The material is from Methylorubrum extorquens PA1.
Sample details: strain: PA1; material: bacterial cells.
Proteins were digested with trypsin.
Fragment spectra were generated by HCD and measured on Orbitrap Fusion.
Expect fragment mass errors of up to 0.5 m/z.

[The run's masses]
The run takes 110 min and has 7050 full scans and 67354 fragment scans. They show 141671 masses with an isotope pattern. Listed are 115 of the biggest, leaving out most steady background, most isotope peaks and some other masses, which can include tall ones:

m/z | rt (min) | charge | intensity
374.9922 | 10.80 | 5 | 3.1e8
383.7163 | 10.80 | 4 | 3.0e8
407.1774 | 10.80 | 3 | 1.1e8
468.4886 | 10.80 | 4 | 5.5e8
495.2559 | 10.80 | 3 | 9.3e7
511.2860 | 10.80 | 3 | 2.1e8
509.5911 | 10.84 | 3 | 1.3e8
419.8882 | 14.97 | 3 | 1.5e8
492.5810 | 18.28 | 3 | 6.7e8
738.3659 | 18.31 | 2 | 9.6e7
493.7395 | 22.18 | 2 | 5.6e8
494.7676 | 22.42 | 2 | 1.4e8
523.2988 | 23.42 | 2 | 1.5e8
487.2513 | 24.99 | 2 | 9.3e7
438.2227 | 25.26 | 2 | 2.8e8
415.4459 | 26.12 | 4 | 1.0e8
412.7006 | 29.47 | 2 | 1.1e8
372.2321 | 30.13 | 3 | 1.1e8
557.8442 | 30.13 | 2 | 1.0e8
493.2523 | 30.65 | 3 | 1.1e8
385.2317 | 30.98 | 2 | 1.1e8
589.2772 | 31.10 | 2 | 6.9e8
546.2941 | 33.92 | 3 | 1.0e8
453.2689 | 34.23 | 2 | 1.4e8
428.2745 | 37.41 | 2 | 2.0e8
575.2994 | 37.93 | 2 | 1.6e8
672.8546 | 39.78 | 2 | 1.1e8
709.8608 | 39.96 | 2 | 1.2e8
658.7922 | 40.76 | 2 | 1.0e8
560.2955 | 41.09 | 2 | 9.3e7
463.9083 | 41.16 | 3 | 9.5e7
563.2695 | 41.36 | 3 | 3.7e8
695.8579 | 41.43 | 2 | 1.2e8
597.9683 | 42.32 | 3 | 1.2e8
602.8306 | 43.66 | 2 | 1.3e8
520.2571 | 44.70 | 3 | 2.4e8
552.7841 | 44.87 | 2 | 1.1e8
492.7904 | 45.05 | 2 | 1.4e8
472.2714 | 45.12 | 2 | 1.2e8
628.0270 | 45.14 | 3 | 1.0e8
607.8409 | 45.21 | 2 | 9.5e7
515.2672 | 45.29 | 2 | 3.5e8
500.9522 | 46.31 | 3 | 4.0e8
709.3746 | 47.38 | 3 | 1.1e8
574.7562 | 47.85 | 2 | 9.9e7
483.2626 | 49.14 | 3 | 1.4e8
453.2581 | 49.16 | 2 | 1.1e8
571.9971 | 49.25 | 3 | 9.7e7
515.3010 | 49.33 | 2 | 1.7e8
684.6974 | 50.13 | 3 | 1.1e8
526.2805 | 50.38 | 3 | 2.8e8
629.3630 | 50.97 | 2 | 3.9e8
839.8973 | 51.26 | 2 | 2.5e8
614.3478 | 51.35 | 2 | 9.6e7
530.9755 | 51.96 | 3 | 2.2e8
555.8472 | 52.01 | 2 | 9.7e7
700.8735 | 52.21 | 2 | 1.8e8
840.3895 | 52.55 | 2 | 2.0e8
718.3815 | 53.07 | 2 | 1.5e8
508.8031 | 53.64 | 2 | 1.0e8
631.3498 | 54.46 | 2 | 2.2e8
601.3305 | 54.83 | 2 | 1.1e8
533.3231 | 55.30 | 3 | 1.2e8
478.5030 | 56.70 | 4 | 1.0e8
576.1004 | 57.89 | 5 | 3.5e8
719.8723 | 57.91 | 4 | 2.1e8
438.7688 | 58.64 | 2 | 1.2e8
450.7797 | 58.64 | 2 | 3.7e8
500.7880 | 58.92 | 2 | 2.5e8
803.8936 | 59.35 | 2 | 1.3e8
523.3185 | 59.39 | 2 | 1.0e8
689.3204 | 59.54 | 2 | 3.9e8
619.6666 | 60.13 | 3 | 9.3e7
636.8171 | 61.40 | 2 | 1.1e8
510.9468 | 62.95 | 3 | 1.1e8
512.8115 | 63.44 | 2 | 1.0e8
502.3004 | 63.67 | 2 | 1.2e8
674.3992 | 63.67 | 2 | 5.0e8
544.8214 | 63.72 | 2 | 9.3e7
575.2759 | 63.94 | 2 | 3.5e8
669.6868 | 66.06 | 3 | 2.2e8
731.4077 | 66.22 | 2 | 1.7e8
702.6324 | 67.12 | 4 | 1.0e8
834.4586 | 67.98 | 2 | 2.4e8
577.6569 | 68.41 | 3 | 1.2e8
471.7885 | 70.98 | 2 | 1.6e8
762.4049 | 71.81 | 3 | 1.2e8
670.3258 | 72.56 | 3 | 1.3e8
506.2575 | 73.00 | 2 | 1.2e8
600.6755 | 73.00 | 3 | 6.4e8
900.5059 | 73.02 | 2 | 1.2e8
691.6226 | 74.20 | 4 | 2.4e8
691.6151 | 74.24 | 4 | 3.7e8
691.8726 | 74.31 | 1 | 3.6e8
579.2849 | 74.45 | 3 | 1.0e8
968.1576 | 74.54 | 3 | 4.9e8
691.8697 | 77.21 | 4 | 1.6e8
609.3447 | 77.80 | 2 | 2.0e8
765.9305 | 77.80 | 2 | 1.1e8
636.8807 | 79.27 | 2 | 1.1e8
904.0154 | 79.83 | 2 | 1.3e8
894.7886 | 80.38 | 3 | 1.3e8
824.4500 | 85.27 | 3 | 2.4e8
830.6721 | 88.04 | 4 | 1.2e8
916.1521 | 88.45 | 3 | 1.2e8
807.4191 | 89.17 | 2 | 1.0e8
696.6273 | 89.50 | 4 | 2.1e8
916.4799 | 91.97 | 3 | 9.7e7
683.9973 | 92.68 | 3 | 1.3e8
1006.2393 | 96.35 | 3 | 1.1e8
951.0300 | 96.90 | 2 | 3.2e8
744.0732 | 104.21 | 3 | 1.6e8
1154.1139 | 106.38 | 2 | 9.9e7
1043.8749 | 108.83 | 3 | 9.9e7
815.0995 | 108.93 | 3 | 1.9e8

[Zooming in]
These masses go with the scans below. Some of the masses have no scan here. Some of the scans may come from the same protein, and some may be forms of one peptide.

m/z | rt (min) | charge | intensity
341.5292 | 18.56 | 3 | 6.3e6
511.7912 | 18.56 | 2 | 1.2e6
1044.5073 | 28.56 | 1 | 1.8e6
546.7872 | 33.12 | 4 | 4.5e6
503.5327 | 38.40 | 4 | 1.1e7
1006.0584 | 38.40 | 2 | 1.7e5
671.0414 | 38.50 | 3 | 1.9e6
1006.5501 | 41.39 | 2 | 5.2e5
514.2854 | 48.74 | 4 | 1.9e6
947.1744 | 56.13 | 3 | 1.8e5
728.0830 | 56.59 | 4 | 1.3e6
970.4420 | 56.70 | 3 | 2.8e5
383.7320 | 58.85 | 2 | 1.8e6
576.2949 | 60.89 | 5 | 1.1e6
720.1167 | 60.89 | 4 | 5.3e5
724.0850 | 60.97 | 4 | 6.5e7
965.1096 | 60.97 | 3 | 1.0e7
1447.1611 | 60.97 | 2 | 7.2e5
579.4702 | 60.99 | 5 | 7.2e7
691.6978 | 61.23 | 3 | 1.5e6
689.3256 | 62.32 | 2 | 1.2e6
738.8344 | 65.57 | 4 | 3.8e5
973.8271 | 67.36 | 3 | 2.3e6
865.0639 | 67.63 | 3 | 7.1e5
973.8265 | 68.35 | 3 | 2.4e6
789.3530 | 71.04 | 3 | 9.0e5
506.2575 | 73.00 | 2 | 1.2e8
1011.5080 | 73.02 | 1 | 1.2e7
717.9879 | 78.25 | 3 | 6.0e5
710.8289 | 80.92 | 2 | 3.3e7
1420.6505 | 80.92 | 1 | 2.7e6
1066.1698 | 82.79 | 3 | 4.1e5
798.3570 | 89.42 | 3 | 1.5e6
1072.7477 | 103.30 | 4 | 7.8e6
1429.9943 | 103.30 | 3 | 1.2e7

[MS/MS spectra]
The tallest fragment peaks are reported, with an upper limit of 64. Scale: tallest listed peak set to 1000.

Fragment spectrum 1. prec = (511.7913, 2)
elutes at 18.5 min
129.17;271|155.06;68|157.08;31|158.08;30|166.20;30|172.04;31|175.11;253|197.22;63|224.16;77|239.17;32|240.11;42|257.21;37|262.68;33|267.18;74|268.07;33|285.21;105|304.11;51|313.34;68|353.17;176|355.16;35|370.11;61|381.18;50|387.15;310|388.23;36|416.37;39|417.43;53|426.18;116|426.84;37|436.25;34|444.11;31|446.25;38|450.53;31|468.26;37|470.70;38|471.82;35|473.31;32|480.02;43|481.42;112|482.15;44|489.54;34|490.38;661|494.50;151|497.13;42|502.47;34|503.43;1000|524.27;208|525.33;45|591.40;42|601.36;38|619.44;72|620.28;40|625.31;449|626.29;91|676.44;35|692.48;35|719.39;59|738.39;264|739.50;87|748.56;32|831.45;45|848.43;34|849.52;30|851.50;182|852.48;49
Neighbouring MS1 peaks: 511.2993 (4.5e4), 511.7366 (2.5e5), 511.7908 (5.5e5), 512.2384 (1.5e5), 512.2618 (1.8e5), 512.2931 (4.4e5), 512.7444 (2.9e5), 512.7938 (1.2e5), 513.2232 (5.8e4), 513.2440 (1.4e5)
Ions assigned:
157.08,y1-H2O
172.04,b1
175.11,y1
257.21,a2
267.18,b2-H2O
285.21,b2
381.18,b3-NH3
387.15,y3
388.23,y3+i
426.18,y7(2+)
481.42,b4-H2O
524.27,y4
525.33,y4+i
619.44,b5-NH3
625.31,y5
626.29,y5+i
738.39,y6
739.50,y6+i
831.45,b7-NH3
848.43,b7
851.50,y7
852.48,y7+i
Suggested sequence: (+43.01)-KLLTHPDR
Chance of being right: 0.85
Competing matches: K(+43.01)LLTHPDR (0.05)
These differ only in where the modification sits.
Source protein: Methanol dehydrogenase, alpha subunit (mxaF, A0A1P8QPB7, Methylorubrum extorquens)

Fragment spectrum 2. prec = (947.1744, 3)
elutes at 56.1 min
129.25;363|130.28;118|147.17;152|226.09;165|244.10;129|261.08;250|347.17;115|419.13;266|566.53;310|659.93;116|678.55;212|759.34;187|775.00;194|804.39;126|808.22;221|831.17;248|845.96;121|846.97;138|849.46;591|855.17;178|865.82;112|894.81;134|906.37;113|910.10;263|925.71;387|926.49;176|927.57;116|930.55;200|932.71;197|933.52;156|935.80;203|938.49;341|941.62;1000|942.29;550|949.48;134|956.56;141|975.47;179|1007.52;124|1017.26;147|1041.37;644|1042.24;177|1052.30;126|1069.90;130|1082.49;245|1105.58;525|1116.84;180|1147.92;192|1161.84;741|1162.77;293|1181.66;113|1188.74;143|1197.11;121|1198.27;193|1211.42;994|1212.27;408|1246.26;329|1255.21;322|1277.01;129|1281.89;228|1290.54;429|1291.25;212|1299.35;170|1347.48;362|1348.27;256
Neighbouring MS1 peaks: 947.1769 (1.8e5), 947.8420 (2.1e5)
Ions assigned:
147.17,y1
244.10,y2-NH3
261.08,y2
419.13,y4
566.53,y11(2+)
759.34,y8
775.00,b21(3+)
845.96,b15-H2O(2+)
855.17,b15(2+)
975.47,y10
1041.37,b18(2+)
1069.90,b19(2+)
1082.49,y20(2+)
1161.84,b21(2+)
1211.42,b22(2+)
1290.54,b24(2+)
1347.48,b25(2+)
Suggested sequence: LLTHPDRNGIVYTLDRTDGALVSANK
Chance of being right: 0.90
Source protein: Methanol dehydrogenase, alpha subunit (mxaF, A0A1P8QPB7, Methylorubrum extorquens)

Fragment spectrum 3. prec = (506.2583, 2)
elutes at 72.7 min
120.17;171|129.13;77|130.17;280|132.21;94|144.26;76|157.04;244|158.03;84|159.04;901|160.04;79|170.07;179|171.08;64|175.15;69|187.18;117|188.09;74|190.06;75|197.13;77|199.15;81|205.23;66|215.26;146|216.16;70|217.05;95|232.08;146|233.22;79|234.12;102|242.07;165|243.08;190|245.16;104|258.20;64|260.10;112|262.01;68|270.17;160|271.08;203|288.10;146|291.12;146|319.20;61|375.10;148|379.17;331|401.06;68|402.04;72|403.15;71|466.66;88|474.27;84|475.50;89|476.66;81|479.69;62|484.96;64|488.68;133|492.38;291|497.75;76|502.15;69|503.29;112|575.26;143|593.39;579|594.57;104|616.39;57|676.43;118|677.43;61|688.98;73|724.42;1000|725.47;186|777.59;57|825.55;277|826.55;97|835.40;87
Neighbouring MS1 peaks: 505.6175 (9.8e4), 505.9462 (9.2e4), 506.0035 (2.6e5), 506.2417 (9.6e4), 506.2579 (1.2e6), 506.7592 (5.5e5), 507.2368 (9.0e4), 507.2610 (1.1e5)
Ions assigned:
120.17,imm F
175.15,y1
232.08,y2
260.10,a2
270.17,b2-H2O
288.10,b2
379.17,y3
401.06,b3-H2O
492.38,y4
502.15,b4-H2O
593.39,y5
594.57,y5+i
724.42,y6
725.47,y6+i
825.55,y7
826.55,y7+i
Suggested sequence: WTMTIFGR
Chance of being right: 0.99
Source protein: Methanol dehydrogenase, alpha subunit (mxaF, A0A1P8QPB7, Methylorubrum extorquens)

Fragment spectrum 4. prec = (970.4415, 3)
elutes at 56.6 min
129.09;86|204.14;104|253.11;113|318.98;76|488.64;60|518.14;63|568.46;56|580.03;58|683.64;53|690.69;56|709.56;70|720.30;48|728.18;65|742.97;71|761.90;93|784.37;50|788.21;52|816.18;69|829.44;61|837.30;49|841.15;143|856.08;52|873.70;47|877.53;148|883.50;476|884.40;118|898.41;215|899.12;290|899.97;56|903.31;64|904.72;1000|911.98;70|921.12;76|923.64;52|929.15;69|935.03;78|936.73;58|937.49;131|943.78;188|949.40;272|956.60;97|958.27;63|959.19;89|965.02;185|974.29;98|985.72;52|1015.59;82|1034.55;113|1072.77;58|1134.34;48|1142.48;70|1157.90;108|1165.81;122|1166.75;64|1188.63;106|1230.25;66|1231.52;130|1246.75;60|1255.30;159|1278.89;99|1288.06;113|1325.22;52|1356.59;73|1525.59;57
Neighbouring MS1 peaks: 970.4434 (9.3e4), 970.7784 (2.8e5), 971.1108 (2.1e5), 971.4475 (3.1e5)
Ions assigned:
129.09,y1-H2O
204.14,y2
742.97,b13(2+)
898.41,y16(2+)
904.72,y23(3+)
1034.55,y9
1072.77,y19(2+)
1165.81,y20(2+) or b20-H2O(2+)
1230.25,y21(2+)
1278.89,y11 or y22-H2O(2+)
1288.06,y22(2+)
Suggested sequence: TPHDEWDYAGVNVM(+15.99)MLSEQKDKDGK
Chance of being right: 0.85
Competing matches: TPHDEWDYAGVNVMM(+15.99)LSEQKDKDGK (0.15)
These differ only in where the modification sits.
Source protein: Methanol dehydrogenase, alpha subunit (mxaF, A0A1P8QPB7, Methylorubrum extorquens)

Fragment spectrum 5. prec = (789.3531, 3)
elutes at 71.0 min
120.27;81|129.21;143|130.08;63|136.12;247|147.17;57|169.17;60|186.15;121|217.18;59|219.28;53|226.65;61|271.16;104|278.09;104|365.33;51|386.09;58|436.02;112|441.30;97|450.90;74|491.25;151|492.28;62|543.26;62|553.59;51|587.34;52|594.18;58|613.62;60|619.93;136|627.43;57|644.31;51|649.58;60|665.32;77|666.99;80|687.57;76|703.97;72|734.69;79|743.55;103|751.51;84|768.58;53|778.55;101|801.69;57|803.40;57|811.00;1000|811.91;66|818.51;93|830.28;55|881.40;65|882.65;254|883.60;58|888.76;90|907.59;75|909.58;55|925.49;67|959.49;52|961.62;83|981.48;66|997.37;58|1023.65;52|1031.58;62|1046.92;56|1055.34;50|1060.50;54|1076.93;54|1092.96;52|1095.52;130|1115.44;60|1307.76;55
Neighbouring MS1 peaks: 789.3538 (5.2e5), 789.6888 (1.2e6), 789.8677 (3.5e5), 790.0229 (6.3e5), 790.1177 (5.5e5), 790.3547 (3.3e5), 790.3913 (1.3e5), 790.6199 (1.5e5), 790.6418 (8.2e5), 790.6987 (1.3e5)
Ions assigned:
129.21,y1-H2O or y2-H2O(2+)
136.12,imm Y
147.17,y1
441.30,b7(2+)
491.25,y4
492.28,y4+i
743.55,y13(2+)
751.51,y6
881.40,b7
981.48,y8
1095.52,y9
1115.44,b9
Suggested sequence: TPHDEWDYAGVNVMM(+15.99)LSEQK
Chance of being right: 0.85
Competing matches: TPHDEWDYAGVNVM(+15.99)MLSEQK (0.10)
These differ only in where the modification sits.
Source protein: Methanol dehydrogenase, alpha subunit (mxaF, A0A1P8QPB7, Methylorubrum extorquens)

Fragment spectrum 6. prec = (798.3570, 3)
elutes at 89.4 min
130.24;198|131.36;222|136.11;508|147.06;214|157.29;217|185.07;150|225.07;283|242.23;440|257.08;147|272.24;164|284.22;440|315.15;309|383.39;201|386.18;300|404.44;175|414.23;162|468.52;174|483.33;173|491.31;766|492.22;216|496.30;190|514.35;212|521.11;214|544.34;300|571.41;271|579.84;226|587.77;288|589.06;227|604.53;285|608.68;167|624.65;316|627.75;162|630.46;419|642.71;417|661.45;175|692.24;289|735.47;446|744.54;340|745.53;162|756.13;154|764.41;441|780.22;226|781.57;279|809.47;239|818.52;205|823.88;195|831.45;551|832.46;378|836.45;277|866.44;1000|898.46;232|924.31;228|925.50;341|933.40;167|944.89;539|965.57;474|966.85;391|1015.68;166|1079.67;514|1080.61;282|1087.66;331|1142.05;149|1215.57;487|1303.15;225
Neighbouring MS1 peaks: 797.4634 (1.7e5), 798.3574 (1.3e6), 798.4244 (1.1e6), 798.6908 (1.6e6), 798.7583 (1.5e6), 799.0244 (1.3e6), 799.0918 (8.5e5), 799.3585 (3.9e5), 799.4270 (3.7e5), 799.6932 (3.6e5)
Ions assigned: no ion series assigned
Suggested sequence: no reliable match

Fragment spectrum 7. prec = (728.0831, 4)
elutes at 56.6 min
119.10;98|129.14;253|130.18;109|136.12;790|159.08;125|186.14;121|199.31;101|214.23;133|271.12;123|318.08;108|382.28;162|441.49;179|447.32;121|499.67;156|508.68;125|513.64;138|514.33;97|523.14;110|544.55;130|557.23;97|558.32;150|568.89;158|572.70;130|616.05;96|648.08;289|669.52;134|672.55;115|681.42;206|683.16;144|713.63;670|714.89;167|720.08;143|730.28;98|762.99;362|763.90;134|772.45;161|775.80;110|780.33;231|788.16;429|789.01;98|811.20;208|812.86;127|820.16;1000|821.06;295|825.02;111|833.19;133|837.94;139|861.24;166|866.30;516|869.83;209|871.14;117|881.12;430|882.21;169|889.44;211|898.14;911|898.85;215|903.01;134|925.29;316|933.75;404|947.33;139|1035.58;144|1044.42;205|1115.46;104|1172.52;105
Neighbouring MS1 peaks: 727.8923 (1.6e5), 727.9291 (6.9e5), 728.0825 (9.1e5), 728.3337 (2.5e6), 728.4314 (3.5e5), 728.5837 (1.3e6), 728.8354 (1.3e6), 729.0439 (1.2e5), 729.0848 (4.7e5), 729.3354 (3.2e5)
Ions assigned:
129.14,y1-H2O
136.12,imm Y
159.08,imm W
186.14,y2-H2O
318.08,b3-H2O
441.49,b7(2+)
447.32,y4
558.32,b9(2+)
648.08,y11(2+)
713.63,y12(2+)
762.99,y13(2+)
820.16,y14(2+)
869.83,y15(2+)
898.14,y16(2+)
903.01,b23(3+)
933.75,y17(2+)
947.33,y8
1044.42,b8
1115.46,b9
1172.52,b10
Suggested sequence: TPHDEWDYAGVNVMM(+15.99)LSEQKDKDGK
Chance of being right: 0.80
Competing matches: TPHDEWDYAGVNVM(+15.99)MLSEQKDKDGK (0.20)
These differ only in where the modification sits.
Source protein: Methanol dehydrogenase, alpha subunit (mxaF, A0A1P8QPB7, Methylorubrum extorquens)

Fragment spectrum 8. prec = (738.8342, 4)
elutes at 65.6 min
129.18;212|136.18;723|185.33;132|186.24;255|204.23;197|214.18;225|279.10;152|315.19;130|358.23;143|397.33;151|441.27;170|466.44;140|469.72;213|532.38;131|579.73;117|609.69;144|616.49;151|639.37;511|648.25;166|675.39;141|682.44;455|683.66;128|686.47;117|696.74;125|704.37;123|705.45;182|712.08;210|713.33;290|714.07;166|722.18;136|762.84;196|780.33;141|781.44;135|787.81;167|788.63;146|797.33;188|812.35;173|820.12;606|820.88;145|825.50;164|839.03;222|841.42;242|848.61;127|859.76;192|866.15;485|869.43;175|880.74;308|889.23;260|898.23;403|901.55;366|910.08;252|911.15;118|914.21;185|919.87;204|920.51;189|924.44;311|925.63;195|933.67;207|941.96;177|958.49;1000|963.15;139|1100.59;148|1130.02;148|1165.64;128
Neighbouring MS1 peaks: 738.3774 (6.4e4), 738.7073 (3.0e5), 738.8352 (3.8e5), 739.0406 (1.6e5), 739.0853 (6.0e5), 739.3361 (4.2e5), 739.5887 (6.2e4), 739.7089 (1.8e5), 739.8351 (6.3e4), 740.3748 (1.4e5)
Ions assigned:
129.18,y1-H2O
136.18,imm Y
204.23,y2
214.18,a2
579.73,b9(2+)
713.33,y12(2+)
762.84,y13(2+)
820.12,y14(2+)
869.43,y15(2+)
898.23,y16(2+)
924.44,b7
925.63,b7+i
933.67,y17(2+)
1165.64,y20(2+)
Suggested sequence: (+43.01)-TPHDEWDYAGVNVMM(+15.99)LSEQKDKDGK
Chance of being right: 0.15
Competing matches: (+43.01)-TPHDEWDYAGVNVM(+15.99)MLSEQKDKDGK (0.10)
These differ only in where the modification sits.
Source protein: Methanol dehydrogenase, alpha subunit (mxaF, A0A1P8QPB7, Methylorubrum extorquens), if the peptide is right

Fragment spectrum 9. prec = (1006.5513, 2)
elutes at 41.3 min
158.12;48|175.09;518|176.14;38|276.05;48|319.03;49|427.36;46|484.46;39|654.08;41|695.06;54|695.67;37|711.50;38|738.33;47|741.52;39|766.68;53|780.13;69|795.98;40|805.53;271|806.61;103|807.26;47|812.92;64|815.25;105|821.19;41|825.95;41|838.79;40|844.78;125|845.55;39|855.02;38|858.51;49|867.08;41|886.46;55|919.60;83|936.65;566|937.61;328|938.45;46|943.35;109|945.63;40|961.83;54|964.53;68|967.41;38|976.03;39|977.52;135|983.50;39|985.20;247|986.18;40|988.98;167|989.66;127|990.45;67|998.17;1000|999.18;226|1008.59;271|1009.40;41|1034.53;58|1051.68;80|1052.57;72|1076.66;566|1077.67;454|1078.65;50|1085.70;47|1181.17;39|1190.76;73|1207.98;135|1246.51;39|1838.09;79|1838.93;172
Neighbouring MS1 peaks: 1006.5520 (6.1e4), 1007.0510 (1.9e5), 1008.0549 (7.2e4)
Ions assigned:
158.12,y1-NH3
175.09,y1
766.68,y6
805.53,b7
806.61,b7+i
919.60,y8-NH3 or b16(2+)
936.65,y8
937.61,y8+i
961.83,b8
1034.53,y9-NH3
1051.68,y9
1076.66,b9
1077.67,b9+i
1190.76,y10-NH3
1838.09,b16
Suggested sequence: KLLTHPDRN(+0.98)GIVYTLDR
Chance of being right: 0.55
Source protein: Methanol dehydrogenase, alpha subunit (mxaF, A0A1P8QPB7, Methylorubrum extorquens), if the peptide is right

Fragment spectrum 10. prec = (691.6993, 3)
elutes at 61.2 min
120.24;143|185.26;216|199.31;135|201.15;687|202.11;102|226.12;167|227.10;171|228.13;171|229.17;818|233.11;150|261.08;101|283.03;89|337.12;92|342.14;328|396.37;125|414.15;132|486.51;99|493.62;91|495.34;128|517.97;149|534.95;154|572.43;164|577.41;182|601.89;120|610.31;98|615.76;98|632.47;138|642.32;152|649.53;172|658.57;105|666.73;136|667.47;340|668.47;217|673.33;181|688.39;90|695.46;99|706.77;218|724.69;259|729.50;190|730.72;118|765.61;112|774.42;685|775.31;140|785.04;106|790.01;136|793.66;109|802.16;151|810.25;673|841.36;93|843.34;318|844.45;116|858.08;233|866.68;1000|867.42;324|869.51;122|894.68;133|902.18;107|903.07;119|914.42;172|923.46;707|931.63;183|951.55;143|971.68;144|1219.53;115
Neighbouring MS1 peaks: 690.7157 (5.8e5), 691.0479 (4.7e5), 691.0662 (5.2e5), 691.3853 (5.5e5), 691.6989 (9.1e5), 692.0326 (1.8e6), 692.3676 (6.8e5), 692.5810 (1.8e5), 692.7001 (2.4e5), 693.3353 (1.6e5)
Ions assigned:
120.24,imm F
201.15,a2
229.17,b2
342.14,b3
486.51,y8(2+) or b9-H2O(2+)
495.34,y4 or b9(2+)
615.76,b11(2+) or y16(3+)
632.47,y5
673.33,y11(2+) or b12(2+)
729.50,y6
774.42,y13(2+)
790.01,b14(2+)
810.25,y14(2+)
843.34,y7
844.45,y7+i
866.68,y15(2+)
923.46,y16(2+)
971.68,y8
Suggested sequence: DLLLASDFNIKNPHYGQK
Chance of being right: 0.99
Source protein: Methanol dehydrogenase, alpha subunit (mxaF, A0A1P8QPB7, Methylorubrum extorquens)

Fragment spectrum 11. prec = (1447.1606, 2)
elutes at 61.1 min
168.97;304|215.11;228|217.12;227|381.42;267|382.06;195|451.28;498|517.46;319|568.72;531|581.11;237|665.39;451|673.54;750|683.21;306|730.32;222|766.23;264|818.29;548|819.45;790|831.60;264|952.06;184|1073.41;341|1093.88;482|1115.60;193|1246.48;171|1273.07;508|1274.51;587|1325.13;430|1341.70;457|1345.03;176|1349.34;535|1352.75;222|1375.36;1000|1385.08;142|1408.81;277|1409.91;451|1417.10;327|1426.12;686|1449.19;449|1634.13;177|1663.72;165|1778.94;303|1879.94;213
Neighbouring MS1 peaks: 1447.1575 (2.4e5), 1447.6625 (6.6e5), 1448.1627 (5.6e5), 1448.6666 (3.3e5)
Ions assigned:
451.28,b4
766.23,b6
818.29,y7
1115.60,b9
1409.91,y12
1778.94,y16
Suggested sequence: TPHDEWDYAGVNVMMLSEQKDKDGK
Chance of being right: 0.90
Source protein: Methanol dehydrogenase, alpha subunit (mxaF, A0A1P8QPB7, Methylorubrum extorquens)

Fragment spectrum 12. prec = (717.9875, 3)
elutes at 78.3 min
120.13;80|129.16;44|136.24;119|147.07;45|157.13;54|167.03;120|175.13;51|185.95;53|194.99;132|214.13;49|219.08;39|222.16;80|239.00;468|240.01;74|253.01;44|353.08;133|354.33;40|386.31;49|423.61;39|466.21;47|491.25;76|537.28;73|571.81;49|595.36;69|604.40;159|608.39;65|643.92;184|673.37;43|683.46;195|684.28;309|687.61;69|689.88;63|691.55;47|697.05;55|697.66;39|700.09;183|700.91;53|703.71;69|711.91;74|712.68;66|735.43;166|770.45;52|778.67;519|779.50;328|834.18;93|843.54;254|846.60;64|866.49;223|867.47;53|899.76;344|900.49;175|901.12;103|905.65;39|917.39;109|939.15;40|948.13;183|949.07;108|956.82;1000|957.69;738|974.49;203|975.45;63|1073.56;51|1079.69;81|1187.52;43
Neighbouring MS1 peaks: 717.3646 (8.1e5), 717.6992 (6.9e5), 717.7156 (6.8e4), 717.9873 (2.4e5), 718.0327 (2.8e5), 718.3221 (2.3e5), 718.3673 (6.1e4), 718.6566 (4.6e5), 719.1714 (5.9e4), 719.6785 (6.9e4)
Ions assigned:
129.16,y1-H2O
136.24,imm Y
147.07,y1
386.31,y3-H2O
491.25,y4
537.28,b9(2+)
604.40,y5
643.92,b11(2+)
735.43,y6
866.49,y7
867.47,y7+i
917.39,b7
974.49,b8
975.45,b8+i
1073.56,b9
1079.69,y9
1187.52,b10
Suggested sequence: HDEWDYAGVNVMMLSEQK
Chance of being right: 0.99
Source protein: Methanol dehydrogenase, alpha subunit (mxaF, A0A1P8QPB7, Methylorubrum extorquens)

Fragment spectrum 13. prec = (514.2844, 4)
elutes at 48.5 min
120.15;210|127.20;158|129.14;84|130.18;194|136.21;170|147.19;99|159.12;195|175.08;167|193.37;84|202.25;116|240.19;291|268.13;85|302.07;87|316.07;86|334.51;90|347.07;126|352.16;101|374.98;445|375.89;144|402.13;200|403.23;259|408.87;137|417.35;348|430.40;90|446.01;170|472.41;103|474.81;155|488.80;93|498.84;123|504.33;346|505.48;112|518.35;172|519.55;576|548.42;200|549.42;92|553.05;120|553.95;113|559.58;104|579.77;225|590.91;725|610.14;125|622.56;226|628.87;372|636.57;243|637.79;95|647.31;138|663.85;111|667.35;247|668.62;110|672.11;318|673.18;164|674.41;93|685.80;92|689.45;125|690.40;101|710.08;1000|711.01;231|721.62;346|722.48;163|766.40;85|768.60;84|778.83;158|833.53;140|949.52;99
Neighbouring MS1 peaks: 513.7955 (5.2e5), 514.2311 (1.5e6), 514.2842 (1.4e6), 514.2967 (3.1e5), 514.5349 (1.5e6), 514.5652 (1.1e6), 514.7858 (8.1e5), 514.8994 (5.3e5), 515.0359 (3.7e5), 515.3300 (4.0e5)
Ions assigned:
136.21,imm Y
175.08,y1
202.25,y3(2+)
268.13,b2-NH3
403.23,y3
504.33,y4
505.48,y4+i
519.55,y13(3+)
590.91,y15(3+)
667.35,y5
710.08,y12(2+)
766.40,y6
Suggested sequence: (+43.01)-KLLTHPDRNGIVYTLDR
Chance of being right: 0.50
Source protein: Methanol dehydrogenase, alpha subunit (mxaF, A0A1P8QPB7, Methylorubrum extorquens), if the peptide is right

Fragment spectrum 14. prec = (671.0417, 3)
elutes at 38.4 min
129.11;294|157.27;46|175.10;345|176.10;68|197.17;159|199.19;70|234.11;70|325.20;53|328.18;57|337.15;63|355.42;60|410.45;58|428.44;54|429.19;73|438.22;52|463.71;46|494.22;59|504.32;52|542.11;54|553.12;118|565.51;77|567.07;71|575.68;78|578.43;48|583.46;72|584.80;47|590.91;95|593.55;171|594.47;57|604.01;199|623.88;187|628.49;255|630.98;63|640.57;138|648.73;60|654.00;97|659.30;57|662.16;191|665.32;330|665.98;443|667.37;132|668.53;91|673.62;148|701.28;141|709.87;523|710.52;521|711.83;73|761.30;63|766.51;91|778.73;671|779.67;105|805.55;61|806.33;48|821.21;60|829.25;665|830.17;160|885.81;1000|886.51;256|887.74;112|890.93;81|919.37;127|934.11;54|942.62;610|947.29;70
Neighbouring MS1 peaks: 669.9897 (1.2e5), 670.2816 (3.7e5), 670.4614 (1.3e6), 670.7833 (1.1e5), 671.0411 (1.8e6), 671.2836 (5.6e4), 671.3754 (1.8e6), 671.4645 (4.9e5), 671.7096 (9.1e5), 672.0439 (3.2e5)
Ions assigned:
175.10,y1
355.42,b3
504.32,y4
553.12,y14(3+)
567.07,b10(2+)
590.91,y15(3+)
593.55,b5
594.47,b5+i
604.01,y10(2+)
628.49,y16(3+)
665.32,p-H2O(3+)
667.37,y5
709.87,y12(2+)
766.51,y6
778.73,y13(2+)
805.55,b7
829.25,y14(2+)
885.81,y15(2+)
919.37,b16(2+)
Suggested sequence: KLLTHPDRNGIVYTLDR
Chance of being right: 0.99
Source protein: Methanol dehydrogenase, alpha subunit (mxaF, A0A1P8QPB7, Methylorubrum extorquens)

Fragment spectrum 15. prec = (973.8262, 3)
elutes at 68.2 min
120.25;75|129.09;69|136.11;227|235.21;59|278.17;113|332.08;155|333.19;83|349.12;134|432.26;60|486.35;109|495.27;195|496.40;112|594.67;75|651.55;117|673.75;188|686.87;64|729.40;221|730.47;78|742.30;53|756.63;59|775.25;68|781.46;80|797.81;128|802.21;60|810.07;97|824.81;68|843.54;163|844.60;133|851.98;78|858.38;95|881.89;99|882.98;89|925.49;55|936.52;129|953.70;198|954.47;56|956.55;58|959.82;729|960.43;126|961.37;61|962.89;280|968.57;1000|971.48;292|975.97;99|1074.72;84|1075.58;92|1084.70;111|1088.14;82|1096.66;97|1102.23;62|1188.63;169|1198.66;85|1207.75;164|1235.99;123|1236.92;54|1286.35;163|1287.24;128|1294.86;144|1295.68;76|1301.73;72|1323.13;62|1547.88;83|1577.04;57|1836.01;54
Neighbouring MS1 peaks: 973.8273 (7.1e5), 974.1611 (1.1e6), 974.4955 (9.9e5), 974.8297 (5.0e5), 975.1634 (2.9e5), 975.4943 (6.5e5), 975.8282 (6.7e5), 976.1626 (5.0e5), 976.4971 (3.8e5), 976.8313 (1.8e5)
Against scan 10, the neutral mass is about 846.38 Da heavier. Recurring here: scan 10's y6, y7, y8 and y14(2+). Shifted by that mass: that scan's b2 to 1075.58 (b10 here), b3 to 1188.63 (b11 here).
Ions assigned:
120.25,imm F
129.09,y1-H2O
136.11,imm Y
278.17,b2
332.08,y3
349.12,b3
432.26,b4-H2O
486.35,y8(2+)
495.27,y4
651.55,b12(2+)
686.87,b13(2+)
729.40,y6
810.07,y14(2+)
843.54,y7
925.49,b25(3+)
971.48,y8
1075.58,b10
1084.70,y9
1188.63,b11
1198.66,y10
1235.99,y22(2+)
1286.35,y23(2+)
1294.86,b23(2+)
1301.73,b12
1323.13,b24(2+)
1547.88,y13
1836.01,b17
Suggested sequence: (+43.01)-AYATGPDKDLLLASDFNIKNPHYGQK
Chance of being right: 0.70
Source protein: Methanol dehydrogenase, alpha subunit (mxaF, A0A1P8QPB7, Methylorubrum extorquens), if the peptide is right

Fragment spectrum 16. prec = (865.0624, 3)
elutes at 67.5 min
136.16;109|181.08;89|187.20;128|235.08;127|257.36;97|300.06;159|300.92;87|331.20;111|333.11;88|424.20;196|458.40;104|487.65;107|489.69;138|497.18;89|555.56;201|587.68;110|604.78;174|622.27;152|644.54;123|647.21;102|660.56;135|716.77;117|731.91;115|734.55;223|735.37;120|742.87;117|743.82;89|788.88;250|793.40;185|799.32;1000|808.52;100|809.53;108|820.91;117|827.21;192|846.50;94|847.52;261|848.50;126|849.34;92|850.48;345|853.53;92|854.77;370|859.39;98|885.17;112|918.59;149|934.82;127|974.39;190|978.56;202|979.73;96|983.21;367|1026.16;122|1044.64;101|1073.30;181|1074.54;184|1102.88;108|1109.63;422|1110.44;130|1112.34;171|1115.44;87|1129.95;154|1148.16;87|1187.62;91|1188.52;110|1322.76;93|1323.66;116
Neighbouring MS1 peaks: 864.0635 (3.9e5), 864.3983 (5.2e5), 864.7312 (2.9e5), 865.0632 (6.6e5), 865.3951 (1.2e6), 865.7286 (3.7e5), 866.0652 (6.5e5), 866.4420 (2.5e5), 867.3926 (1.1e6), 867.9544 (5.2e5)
Against scan 5, the neutral mass is about 227.13 Da heavier. Recurring here: scan 5's b9. Shifted by that mass: that scan's y6 to 978.56 (y8 here), y9 to 1322.76 (y11 here).
Ions assigned:
136.16,imm Y
181.08,b2-H2O
555.56,y9(2+)
647.21,y5
734.55,y6
735.37,y6+i
742.87,b13(2+)
799.32,y20(3+)
808.52,b14(2+)
847.52,y7
848.50,y7+i
859.39,p-H2O(3+)
974.39,b17(2+)
978.56,y8
979.73,y8+i
1044.64,b8
1102.88,b19(2+)
1109.63,y9
1110.44,y9+i
1115.44,b9
1129.95,y19(2+)
1322.76,y11
Suggested sequence: TPHDEWDYAGVNVMMLSEQKDK
Chance of being right: 0.99
Source protein: Methanol dehydrogenase, alpha subunit (mxaF, A0A1P8QPB7, Methylorubrum extorquens)

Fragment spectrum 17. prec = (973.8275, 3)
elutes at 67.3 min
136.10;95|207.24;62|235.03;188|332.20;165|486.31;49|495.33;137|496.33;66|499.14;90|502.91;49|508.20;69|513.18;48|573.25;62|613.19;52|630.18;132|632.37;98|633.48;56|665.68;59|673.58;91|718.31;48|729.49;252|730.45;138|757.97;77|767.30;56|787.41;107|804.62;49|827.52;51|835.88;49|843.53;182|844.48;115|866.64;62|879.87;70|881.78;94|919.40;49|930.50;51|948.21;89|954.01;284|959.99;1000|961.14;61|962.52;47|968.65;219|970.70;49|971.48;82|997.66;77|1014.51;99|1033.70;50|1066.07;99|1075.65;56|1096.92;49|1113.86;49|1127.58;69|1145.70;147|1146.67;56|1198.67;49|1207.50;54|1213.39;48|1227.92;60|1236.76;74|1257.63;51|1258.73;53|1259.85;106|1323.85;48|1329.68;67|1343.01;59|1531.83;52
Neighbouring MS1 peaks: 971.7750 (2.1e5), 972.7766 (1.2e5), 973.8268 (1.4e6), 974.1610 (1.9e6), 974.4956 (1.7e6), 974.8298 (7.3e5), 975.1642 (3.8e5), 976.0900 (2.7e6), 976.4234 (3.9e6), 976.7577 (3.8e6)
Ions assigned: no ion series assigned
Suggested sequence: no confident match

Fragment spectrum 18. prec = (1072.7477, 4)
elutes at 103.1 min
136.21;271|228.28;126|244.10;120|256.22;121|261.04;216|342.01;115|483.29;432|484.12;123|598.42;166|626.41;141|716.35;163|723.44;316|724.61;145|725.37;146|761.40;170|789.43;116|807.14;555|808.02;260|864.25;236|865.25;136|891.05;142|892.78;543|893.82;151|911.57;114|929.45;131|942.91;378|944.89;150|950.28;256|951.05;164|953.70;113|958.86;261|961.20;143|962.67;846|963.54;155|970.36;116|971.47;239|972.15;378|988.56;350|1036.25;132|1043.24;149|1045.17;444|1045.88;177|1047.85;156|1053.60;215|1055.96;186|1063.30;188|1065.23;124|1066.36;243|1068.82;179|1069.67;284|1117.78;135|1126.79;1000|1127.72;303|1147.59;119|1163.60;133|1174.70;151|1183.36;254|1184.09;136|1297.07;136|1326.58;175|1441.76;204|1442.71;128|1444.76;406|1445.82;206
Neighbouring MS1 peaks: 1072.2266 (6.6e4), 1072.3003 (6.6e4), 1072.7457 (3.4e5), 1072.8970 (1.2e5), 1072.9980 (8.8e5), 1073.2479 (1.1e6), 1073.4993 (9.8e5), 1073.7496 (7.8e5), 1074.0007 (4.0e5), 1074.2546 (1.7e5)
Ions assigned:
136.21,imm Y
228.28,b3
261.04,y2
483.29,b6-NH3
484.12,b6-NH3+i
725.37,b8-H2O
807.14,y14(2+)
864.25,y15(2+)
892.78,y16(2+) or y24-H2O(3+)
911.57,b9-H2O or y25-H2O(3+)
929.45,b9
942.91,y17(2+)
962.67,b18(2+)
988.56,y27(3+)
1036.25,y19-H2O(2+)
1045.17,y19(2+)
1066.36,y29(3+)
1117.78,y20-H2O(2+)
1126.79,y20(2+)
1163.60,b11
1183.36,y21(2+)
1297.07,y23(2+)
1326.58,b12
1441.76,b13
1442.71,b13+i
1444.76,y12
1445.82,y12+i
Suggested sequence: IGGGTNWGWYAYDPGTNLIYFGTGNPAPWNETMRPGDNK
Chance of being right: 0.90
Source protein: Methanol dehydrogenase, alpha subunit (mxaF, A0A1P8QPB7, Methylorubrum extorquens)

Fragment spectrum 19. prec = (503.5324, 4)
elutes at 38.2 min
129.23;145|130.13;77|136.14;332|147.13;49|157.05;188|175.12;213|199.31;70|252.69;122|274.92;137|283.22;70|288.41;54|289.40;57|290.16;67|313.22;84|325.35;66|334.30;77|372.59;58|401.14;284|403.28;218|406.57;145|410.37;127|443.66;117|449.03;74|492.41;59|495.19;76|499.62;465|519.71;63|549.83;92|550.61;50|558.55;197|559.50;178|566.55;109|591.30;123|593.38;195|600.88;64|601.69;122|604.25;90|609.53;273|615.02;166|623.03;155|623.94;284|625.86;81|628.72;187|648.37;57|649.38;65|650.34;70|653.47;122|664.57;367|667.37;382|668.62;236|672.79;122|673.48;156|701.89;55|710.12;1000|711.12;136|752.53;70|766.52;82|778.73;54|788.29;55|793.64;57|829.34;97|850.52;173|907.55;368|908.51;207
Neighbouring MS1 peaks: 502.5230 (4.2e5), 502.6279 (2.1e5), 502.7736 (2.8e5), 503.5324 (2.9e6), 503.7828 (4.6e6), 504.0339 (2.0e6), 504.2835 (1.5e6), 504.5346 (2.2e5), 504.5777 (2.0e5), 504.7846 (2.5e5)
The same neutral mass as scan 14, at another charge and at about the same time. Shared peaks include that scan's b5, y1, y5, y6, y10(2+), y12(2+), y13(2+) and y14(2+).
Ions assigned:
136.14,imm Y
157.05,y1-H2O
175.12,y1
252.69,y4(2+)
290.16,y2
334.30,y5(2+)
403.28,y3
593.38,b5
604.25,y10(2+)
649.38,y5-H2O
650.34,y5-NH3
667.37,y5
672.79,b12(2+)
710.12,y12(2+)
766.52,y6
778.73,y13(2+)
829.34,y14(2+)
Suggested sequence: KLLTHPDRNGIVYTLDR
Chance of being right: 0.99
Source protein: Methanol dehydrogenase, alpha subunit (mxaF, A0A1P8QPB7, Methylorubrum extorquens)

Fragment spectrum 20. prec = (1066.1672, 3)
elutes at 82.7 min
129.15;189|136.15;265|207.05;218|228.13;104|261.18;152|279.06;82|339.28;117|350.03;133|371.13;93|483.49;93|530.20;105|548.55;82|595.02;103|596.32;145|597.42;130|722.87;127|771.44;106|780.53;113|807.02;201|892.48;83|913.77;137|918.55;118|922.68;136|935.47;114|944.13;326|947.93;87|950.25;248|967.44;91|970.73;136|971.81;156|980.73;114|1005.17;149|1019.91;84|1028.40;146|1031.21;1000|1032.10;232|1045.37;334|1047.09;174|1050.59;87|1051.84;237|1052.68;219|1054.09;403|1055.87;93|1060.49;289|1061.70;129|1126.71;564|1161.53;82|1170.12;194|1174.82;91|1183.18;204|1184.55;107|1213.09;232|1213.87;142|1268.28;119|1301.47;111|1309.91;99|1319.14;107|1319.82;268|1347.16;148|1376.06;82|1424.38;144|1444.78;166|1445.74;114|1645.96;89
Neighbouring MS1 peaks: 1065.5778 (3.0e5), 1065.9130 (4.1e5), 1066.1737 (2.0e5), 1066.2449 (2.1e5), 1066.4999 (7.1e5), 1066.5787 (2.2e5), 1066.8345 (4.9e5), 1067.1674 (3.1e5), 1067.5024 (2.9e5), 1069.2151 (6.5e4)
Against scan 18, the neutral mass is about 1091.48 Da lighter. Shared peaks include that scan's y2, y14(2+), y19(2+), y20(2+) and y21(2+). Moved by the same mass: that scan's b13 to 350.03 (b3 here).
Ions assigned:
136.15,imm Y
207.05,a2
261.18,y2
350.03,b3
530.20,y5
722.87,y12(2+)
807.02,y14(2+)
892.48,y16(2+)
971.81,y18(2+)
1045.37,y19(2+)
1047.09,y9
1126.71,y20(2+)
1161.53,y10
1183.18,y21(2+)
1347.16,y24(2+)
1376.06,y25(2+)
1424.38,y26(2+)
Suggested sequence: AYDPGTNLIYFGTGNPAPWNETMRPGDNK
Chance of being right: 0.99
Source protein: Methanol dehydrogenase, alpha subunit (mxaF, A0A1P8QPB7, Methylorubrum extorquens)

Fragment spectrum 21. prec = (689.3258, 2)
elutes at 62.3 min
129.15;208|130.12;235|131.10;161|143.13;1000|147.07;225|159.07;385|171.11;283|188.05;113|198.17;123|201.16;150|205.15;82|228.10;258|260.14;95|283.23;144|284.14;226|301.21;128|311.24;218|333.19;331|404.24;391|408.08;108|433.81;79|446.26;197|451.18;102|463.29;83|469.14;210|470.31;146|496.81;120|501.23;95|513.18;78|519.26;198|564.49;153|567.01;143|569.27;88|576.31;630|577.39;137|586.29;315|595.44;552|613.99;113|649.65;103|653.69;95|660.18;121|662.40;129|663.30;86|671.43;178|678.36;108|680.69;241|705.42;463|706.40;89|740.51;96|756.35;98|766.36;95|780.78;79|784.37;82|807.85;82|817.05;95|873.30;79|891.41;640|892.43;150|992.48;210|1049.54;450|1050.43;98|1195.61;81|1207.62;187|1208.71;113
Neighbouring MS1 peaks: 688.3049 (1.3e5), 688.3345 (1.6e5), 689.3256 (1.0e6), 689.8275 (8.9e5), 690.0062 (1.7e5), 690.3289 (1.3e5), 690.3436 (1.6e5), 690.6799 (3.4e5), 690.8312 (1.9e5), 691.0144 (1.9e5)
Ions assigned:
129.15,y1-H2O
130.12,y1-NH3
143.13,a2
147.07,y1
159.07,imm W
171.11,b2
228.10,b3
301.21,a4
311.24,b4-H2O
333.19,y2
404.24,y3
446.26,y7(2+)
496.81,y8(2+)
501.23,y4-H2O
519.26,y4
576.31,y5
577.39,y5+i
595.44,y11-H2O(2+)
705.42,y6
706.40,y6+i
784.37,b8-H2O
873.30,y7-H2O
891.41,y7
892.43,y7+i
992.48,y8
1049.54,y9
1050.43,y9+i
1207.62,y11
1208.71,y11+i
Suggested sequence: GLGTGTWEGDAWK
Chance of being right: 0.99
Source protein: Methanol dehydrogenase, alpha subunit (mxaF, A0A1P8QPB7, Methylorubrum extorquens)

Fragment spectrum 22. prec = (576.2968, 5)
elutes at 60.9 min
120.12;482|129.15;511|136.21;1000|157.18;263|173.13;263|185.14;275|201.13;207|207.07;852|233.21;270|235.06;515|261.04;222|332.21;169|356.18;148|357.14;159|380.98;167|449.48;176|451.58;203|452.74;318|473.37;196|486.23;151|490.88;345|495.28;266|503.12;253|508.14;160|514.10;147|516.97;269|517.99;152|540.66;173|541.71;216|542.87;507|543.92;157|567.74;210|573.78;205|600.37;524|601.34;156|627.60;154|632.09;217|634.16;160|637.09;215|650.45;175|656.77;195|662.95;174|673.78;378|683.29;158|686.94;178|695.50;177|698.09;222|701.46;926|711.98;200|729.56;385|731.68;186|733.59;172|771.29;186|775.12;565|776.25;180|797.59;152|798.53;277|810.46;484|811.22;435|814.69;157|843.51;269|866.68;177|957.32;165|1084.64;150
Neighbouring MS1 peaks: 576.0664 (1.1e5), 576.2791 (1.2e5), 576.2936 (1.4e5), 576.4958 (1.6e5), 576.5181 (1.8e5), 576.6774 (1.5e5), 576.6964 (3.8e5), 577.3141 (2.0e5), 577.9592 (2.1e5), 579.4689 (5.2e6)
Relative to scan 10, this peptide measures about 804.37 Da heavier. Recurring here: that scan's y6, y7 and y14(2+).
Ions assigned:
120.12,imm F
129.15,y1-H2O
136.21,imm Y
207.07,a2
235.06,b2
332.21,y3
495.28,y4
516.97,b10(2+) or y13(3+)
542.87,y9(2+)
600.37,y10(2+)
729.56,y6
731.68,y12(2+)
775.12,y13(2+)
810.46,y14(2+)
843.51,y7
1084.64,y9
Suggested sequence: AYATGPDKDLLLASDFN(+0.98)IKNPHYGQK
Chance of being right: 0.98
Source protein: Methanol dehydrogenase, alpha subunit (mxaF, A0A1P8QPB7, Methylorubrum extorquens)

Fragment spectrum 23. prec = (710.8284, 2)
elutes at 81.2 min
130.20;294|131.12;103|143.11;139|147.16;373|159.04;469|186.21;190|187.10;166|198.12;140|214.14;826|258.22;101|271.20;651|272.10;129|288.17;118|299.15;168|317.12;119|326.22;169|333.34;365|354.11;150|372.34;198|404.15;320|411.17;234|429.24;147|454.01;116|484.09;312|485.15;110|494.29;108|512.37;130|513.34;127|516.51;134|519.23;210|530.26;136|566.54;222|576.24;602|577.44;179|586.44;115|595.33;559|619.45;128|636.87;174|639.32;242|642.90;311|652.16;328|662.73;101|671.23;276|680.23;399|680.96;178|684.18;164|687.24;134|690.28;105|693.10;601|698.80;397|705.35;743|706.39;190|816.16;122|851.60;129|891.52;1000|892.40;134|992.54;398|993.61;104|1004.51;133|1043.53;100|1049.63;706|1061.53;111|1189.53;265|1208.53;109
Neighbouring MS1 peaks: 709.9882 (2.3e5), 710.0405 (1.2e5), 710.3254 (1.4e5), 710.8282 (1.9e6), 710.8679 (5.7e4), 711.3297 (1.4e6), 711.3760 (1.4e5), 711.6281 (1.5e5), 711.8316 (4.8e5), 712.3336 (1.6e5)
Compared with scan 21, the neutral mass is about 43.01 Da heavier. Shared peaks include scan 21's y2, y3, y4, y5, y6, y7, y8 and y9. Moved by the same mass: scan 21's b2 to 214.14, b3 to 271.20.
Ions assigned:
130.20,y1-NH3
147.16,y1
159.04,imm W
186.21,a2
214.14,b2
271.20,b3
333.34,y2
354.11,b4-H2O
372.34,b4
404.15,y3
411.17,b5-H2O
429.24,b5
512.37,b6-H2O
519.23,y4
530.26,b6
576.24,y5
705.35,y6
706.39,y6+i
891.52,y7
892.40,y7+i
992.54,y8
993.61,y8+i
1049.63,y9
1189.53,y11-H2O
Suggested sequence: (+43.01)-GLGTGTWEGDAWK
Chance of being right: 0.90
Source protein: Methanol dehydrogenase, alpha subunit (mxaF, A0A1P8QPB7, Methylorubrum extorquens)

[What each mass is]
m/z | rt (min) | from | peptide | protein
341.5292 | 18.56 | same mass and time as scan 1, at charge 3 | (+43.01)-KLLTHPDR (site uncertain) | mxaF
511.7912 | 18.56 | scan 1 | (+43.01)-KLLTHPDR (site uncertain) | mxaF
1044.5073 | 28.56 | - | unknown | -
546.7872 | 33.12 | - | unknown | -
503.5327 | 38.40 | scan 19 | KLLTHPDRNGIVYTLDR | mxaF
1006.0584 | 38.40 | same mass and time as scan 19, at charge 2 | KLLTHPDRNGIVYTLDR | mxaF
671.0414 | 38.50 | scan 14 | KLLTHPDRNGIVYTLDR | mxaF
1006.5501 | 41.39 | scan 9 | KLLTHPDRN(+0.98)GIVYTLDR (uncertain) | mxaF, if the peptide is right
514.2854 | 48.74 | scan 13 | (+43.01)-KLLTHPDRNGIVYTLDR (uncertain) | mxaF, if the peptide is right
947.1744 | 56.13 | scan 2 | LLTHPDRNGIVYTLDRTDGALVSANK | mxaF
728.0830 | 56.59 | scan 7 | TPHDEWDYAGVNVMM(+15.99)LSEQKDKDGK (site uncertain) | mxaF
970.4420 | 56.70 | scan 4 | TPHDEWDYAGVNVM(+15.99)MLSEQKDKDGK (site uncertain) | mxaF
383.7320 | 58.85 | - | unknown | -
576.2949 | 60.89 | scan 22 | AYATGPDKDLLLASDFN(+0.98)IKNPHYGQK | mxaF
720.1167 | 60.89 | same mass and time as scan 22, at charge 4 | AYATGPDKDLLLASDFN(+0.98)IKNPHYGQK | mxaF
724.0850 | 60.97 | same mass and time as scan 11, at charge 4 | TPHDEWDYAGVNVMMLSEQKDKDGK | mxaF
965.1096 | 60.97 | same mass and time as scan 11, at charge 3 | TPHDEWDYAGVNVMMLSEQKDKDGK | mxaF
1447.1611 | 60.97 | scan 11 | TPHDEWDYAGVNVMMLSEQKDKDGK | mxaF
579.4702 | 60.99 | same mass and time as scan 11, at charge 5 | TPHDEWDYAGVNVMMLSEQKDKDGK | mxaF
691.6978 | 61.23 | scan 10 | DLLLASDFNIKNPHYGQK | mxaF
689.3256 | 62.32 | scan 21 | GLGTGTWEGDAWK | mxaF
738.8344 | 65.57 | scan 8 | (+43.01)-TPHDEWDYAGVNVMM(+15.99)LSEQKDKDGK (only a guess) | mxaF, if the peptide is right
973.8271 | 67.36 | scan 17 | unknown | -
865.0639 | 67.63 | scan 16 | TPHDEWDYAGVNVMMLSEQKDK | mxaF
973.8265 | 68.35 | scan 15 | (+43.01)-AYATGPDKDLLLASDFNIKNPHYGQK (uncertain) | mxaF, if the peptide is right
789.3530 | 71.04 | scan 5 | TPHDEWDYAGVNVMM(+15.99)LSEQK (site uncertain) | mxaF
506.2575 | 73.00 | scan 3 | WTMTIFGR | mxaF
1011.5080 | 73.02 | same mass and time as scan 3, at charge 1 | WTMTIFGR | mxaF
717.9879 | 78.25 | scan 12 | HDEWDYAGVNVMMLSEQK | mxaF
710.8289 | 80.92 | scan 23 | (+43.01)-GLGTGTWEGDAWK | mxaF
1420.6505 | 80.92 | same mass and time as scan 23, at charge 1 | (+43.01)-GLGTGTWEGDAWK | mxaF
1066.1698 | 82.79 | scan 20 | AYDPGTNLIYFGTGNPAPWNETMRPGDNK | mxaF
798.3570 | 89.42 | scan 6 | unknown | -
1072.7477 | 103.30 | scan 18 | IGGGTNWGWYAYDPGTNLIYFGTGNPAPWNETMRPGDNK | mxaF
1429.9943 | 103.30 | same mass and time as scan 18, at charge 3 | IGGGTNWGWYAYDPGTNLIYFGTGNPAPWNETMRPGDNK | mxaF

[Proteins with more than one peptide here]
- Scans 1, 2, 3, 4, 5, 7, 10, 11, 12, 14, 16, 18, 19, 20, 21, 22 and 23: 13 peptides of Methanol dehydrogenase, alpha subunit (mxaF, A0A1P8QPB7, Methylorubrum extorquens). These scans cover residues 225-310, 324-348 and 351-377 of its 626 residues. Scans 8, 9, 13 and 15 may belong here too.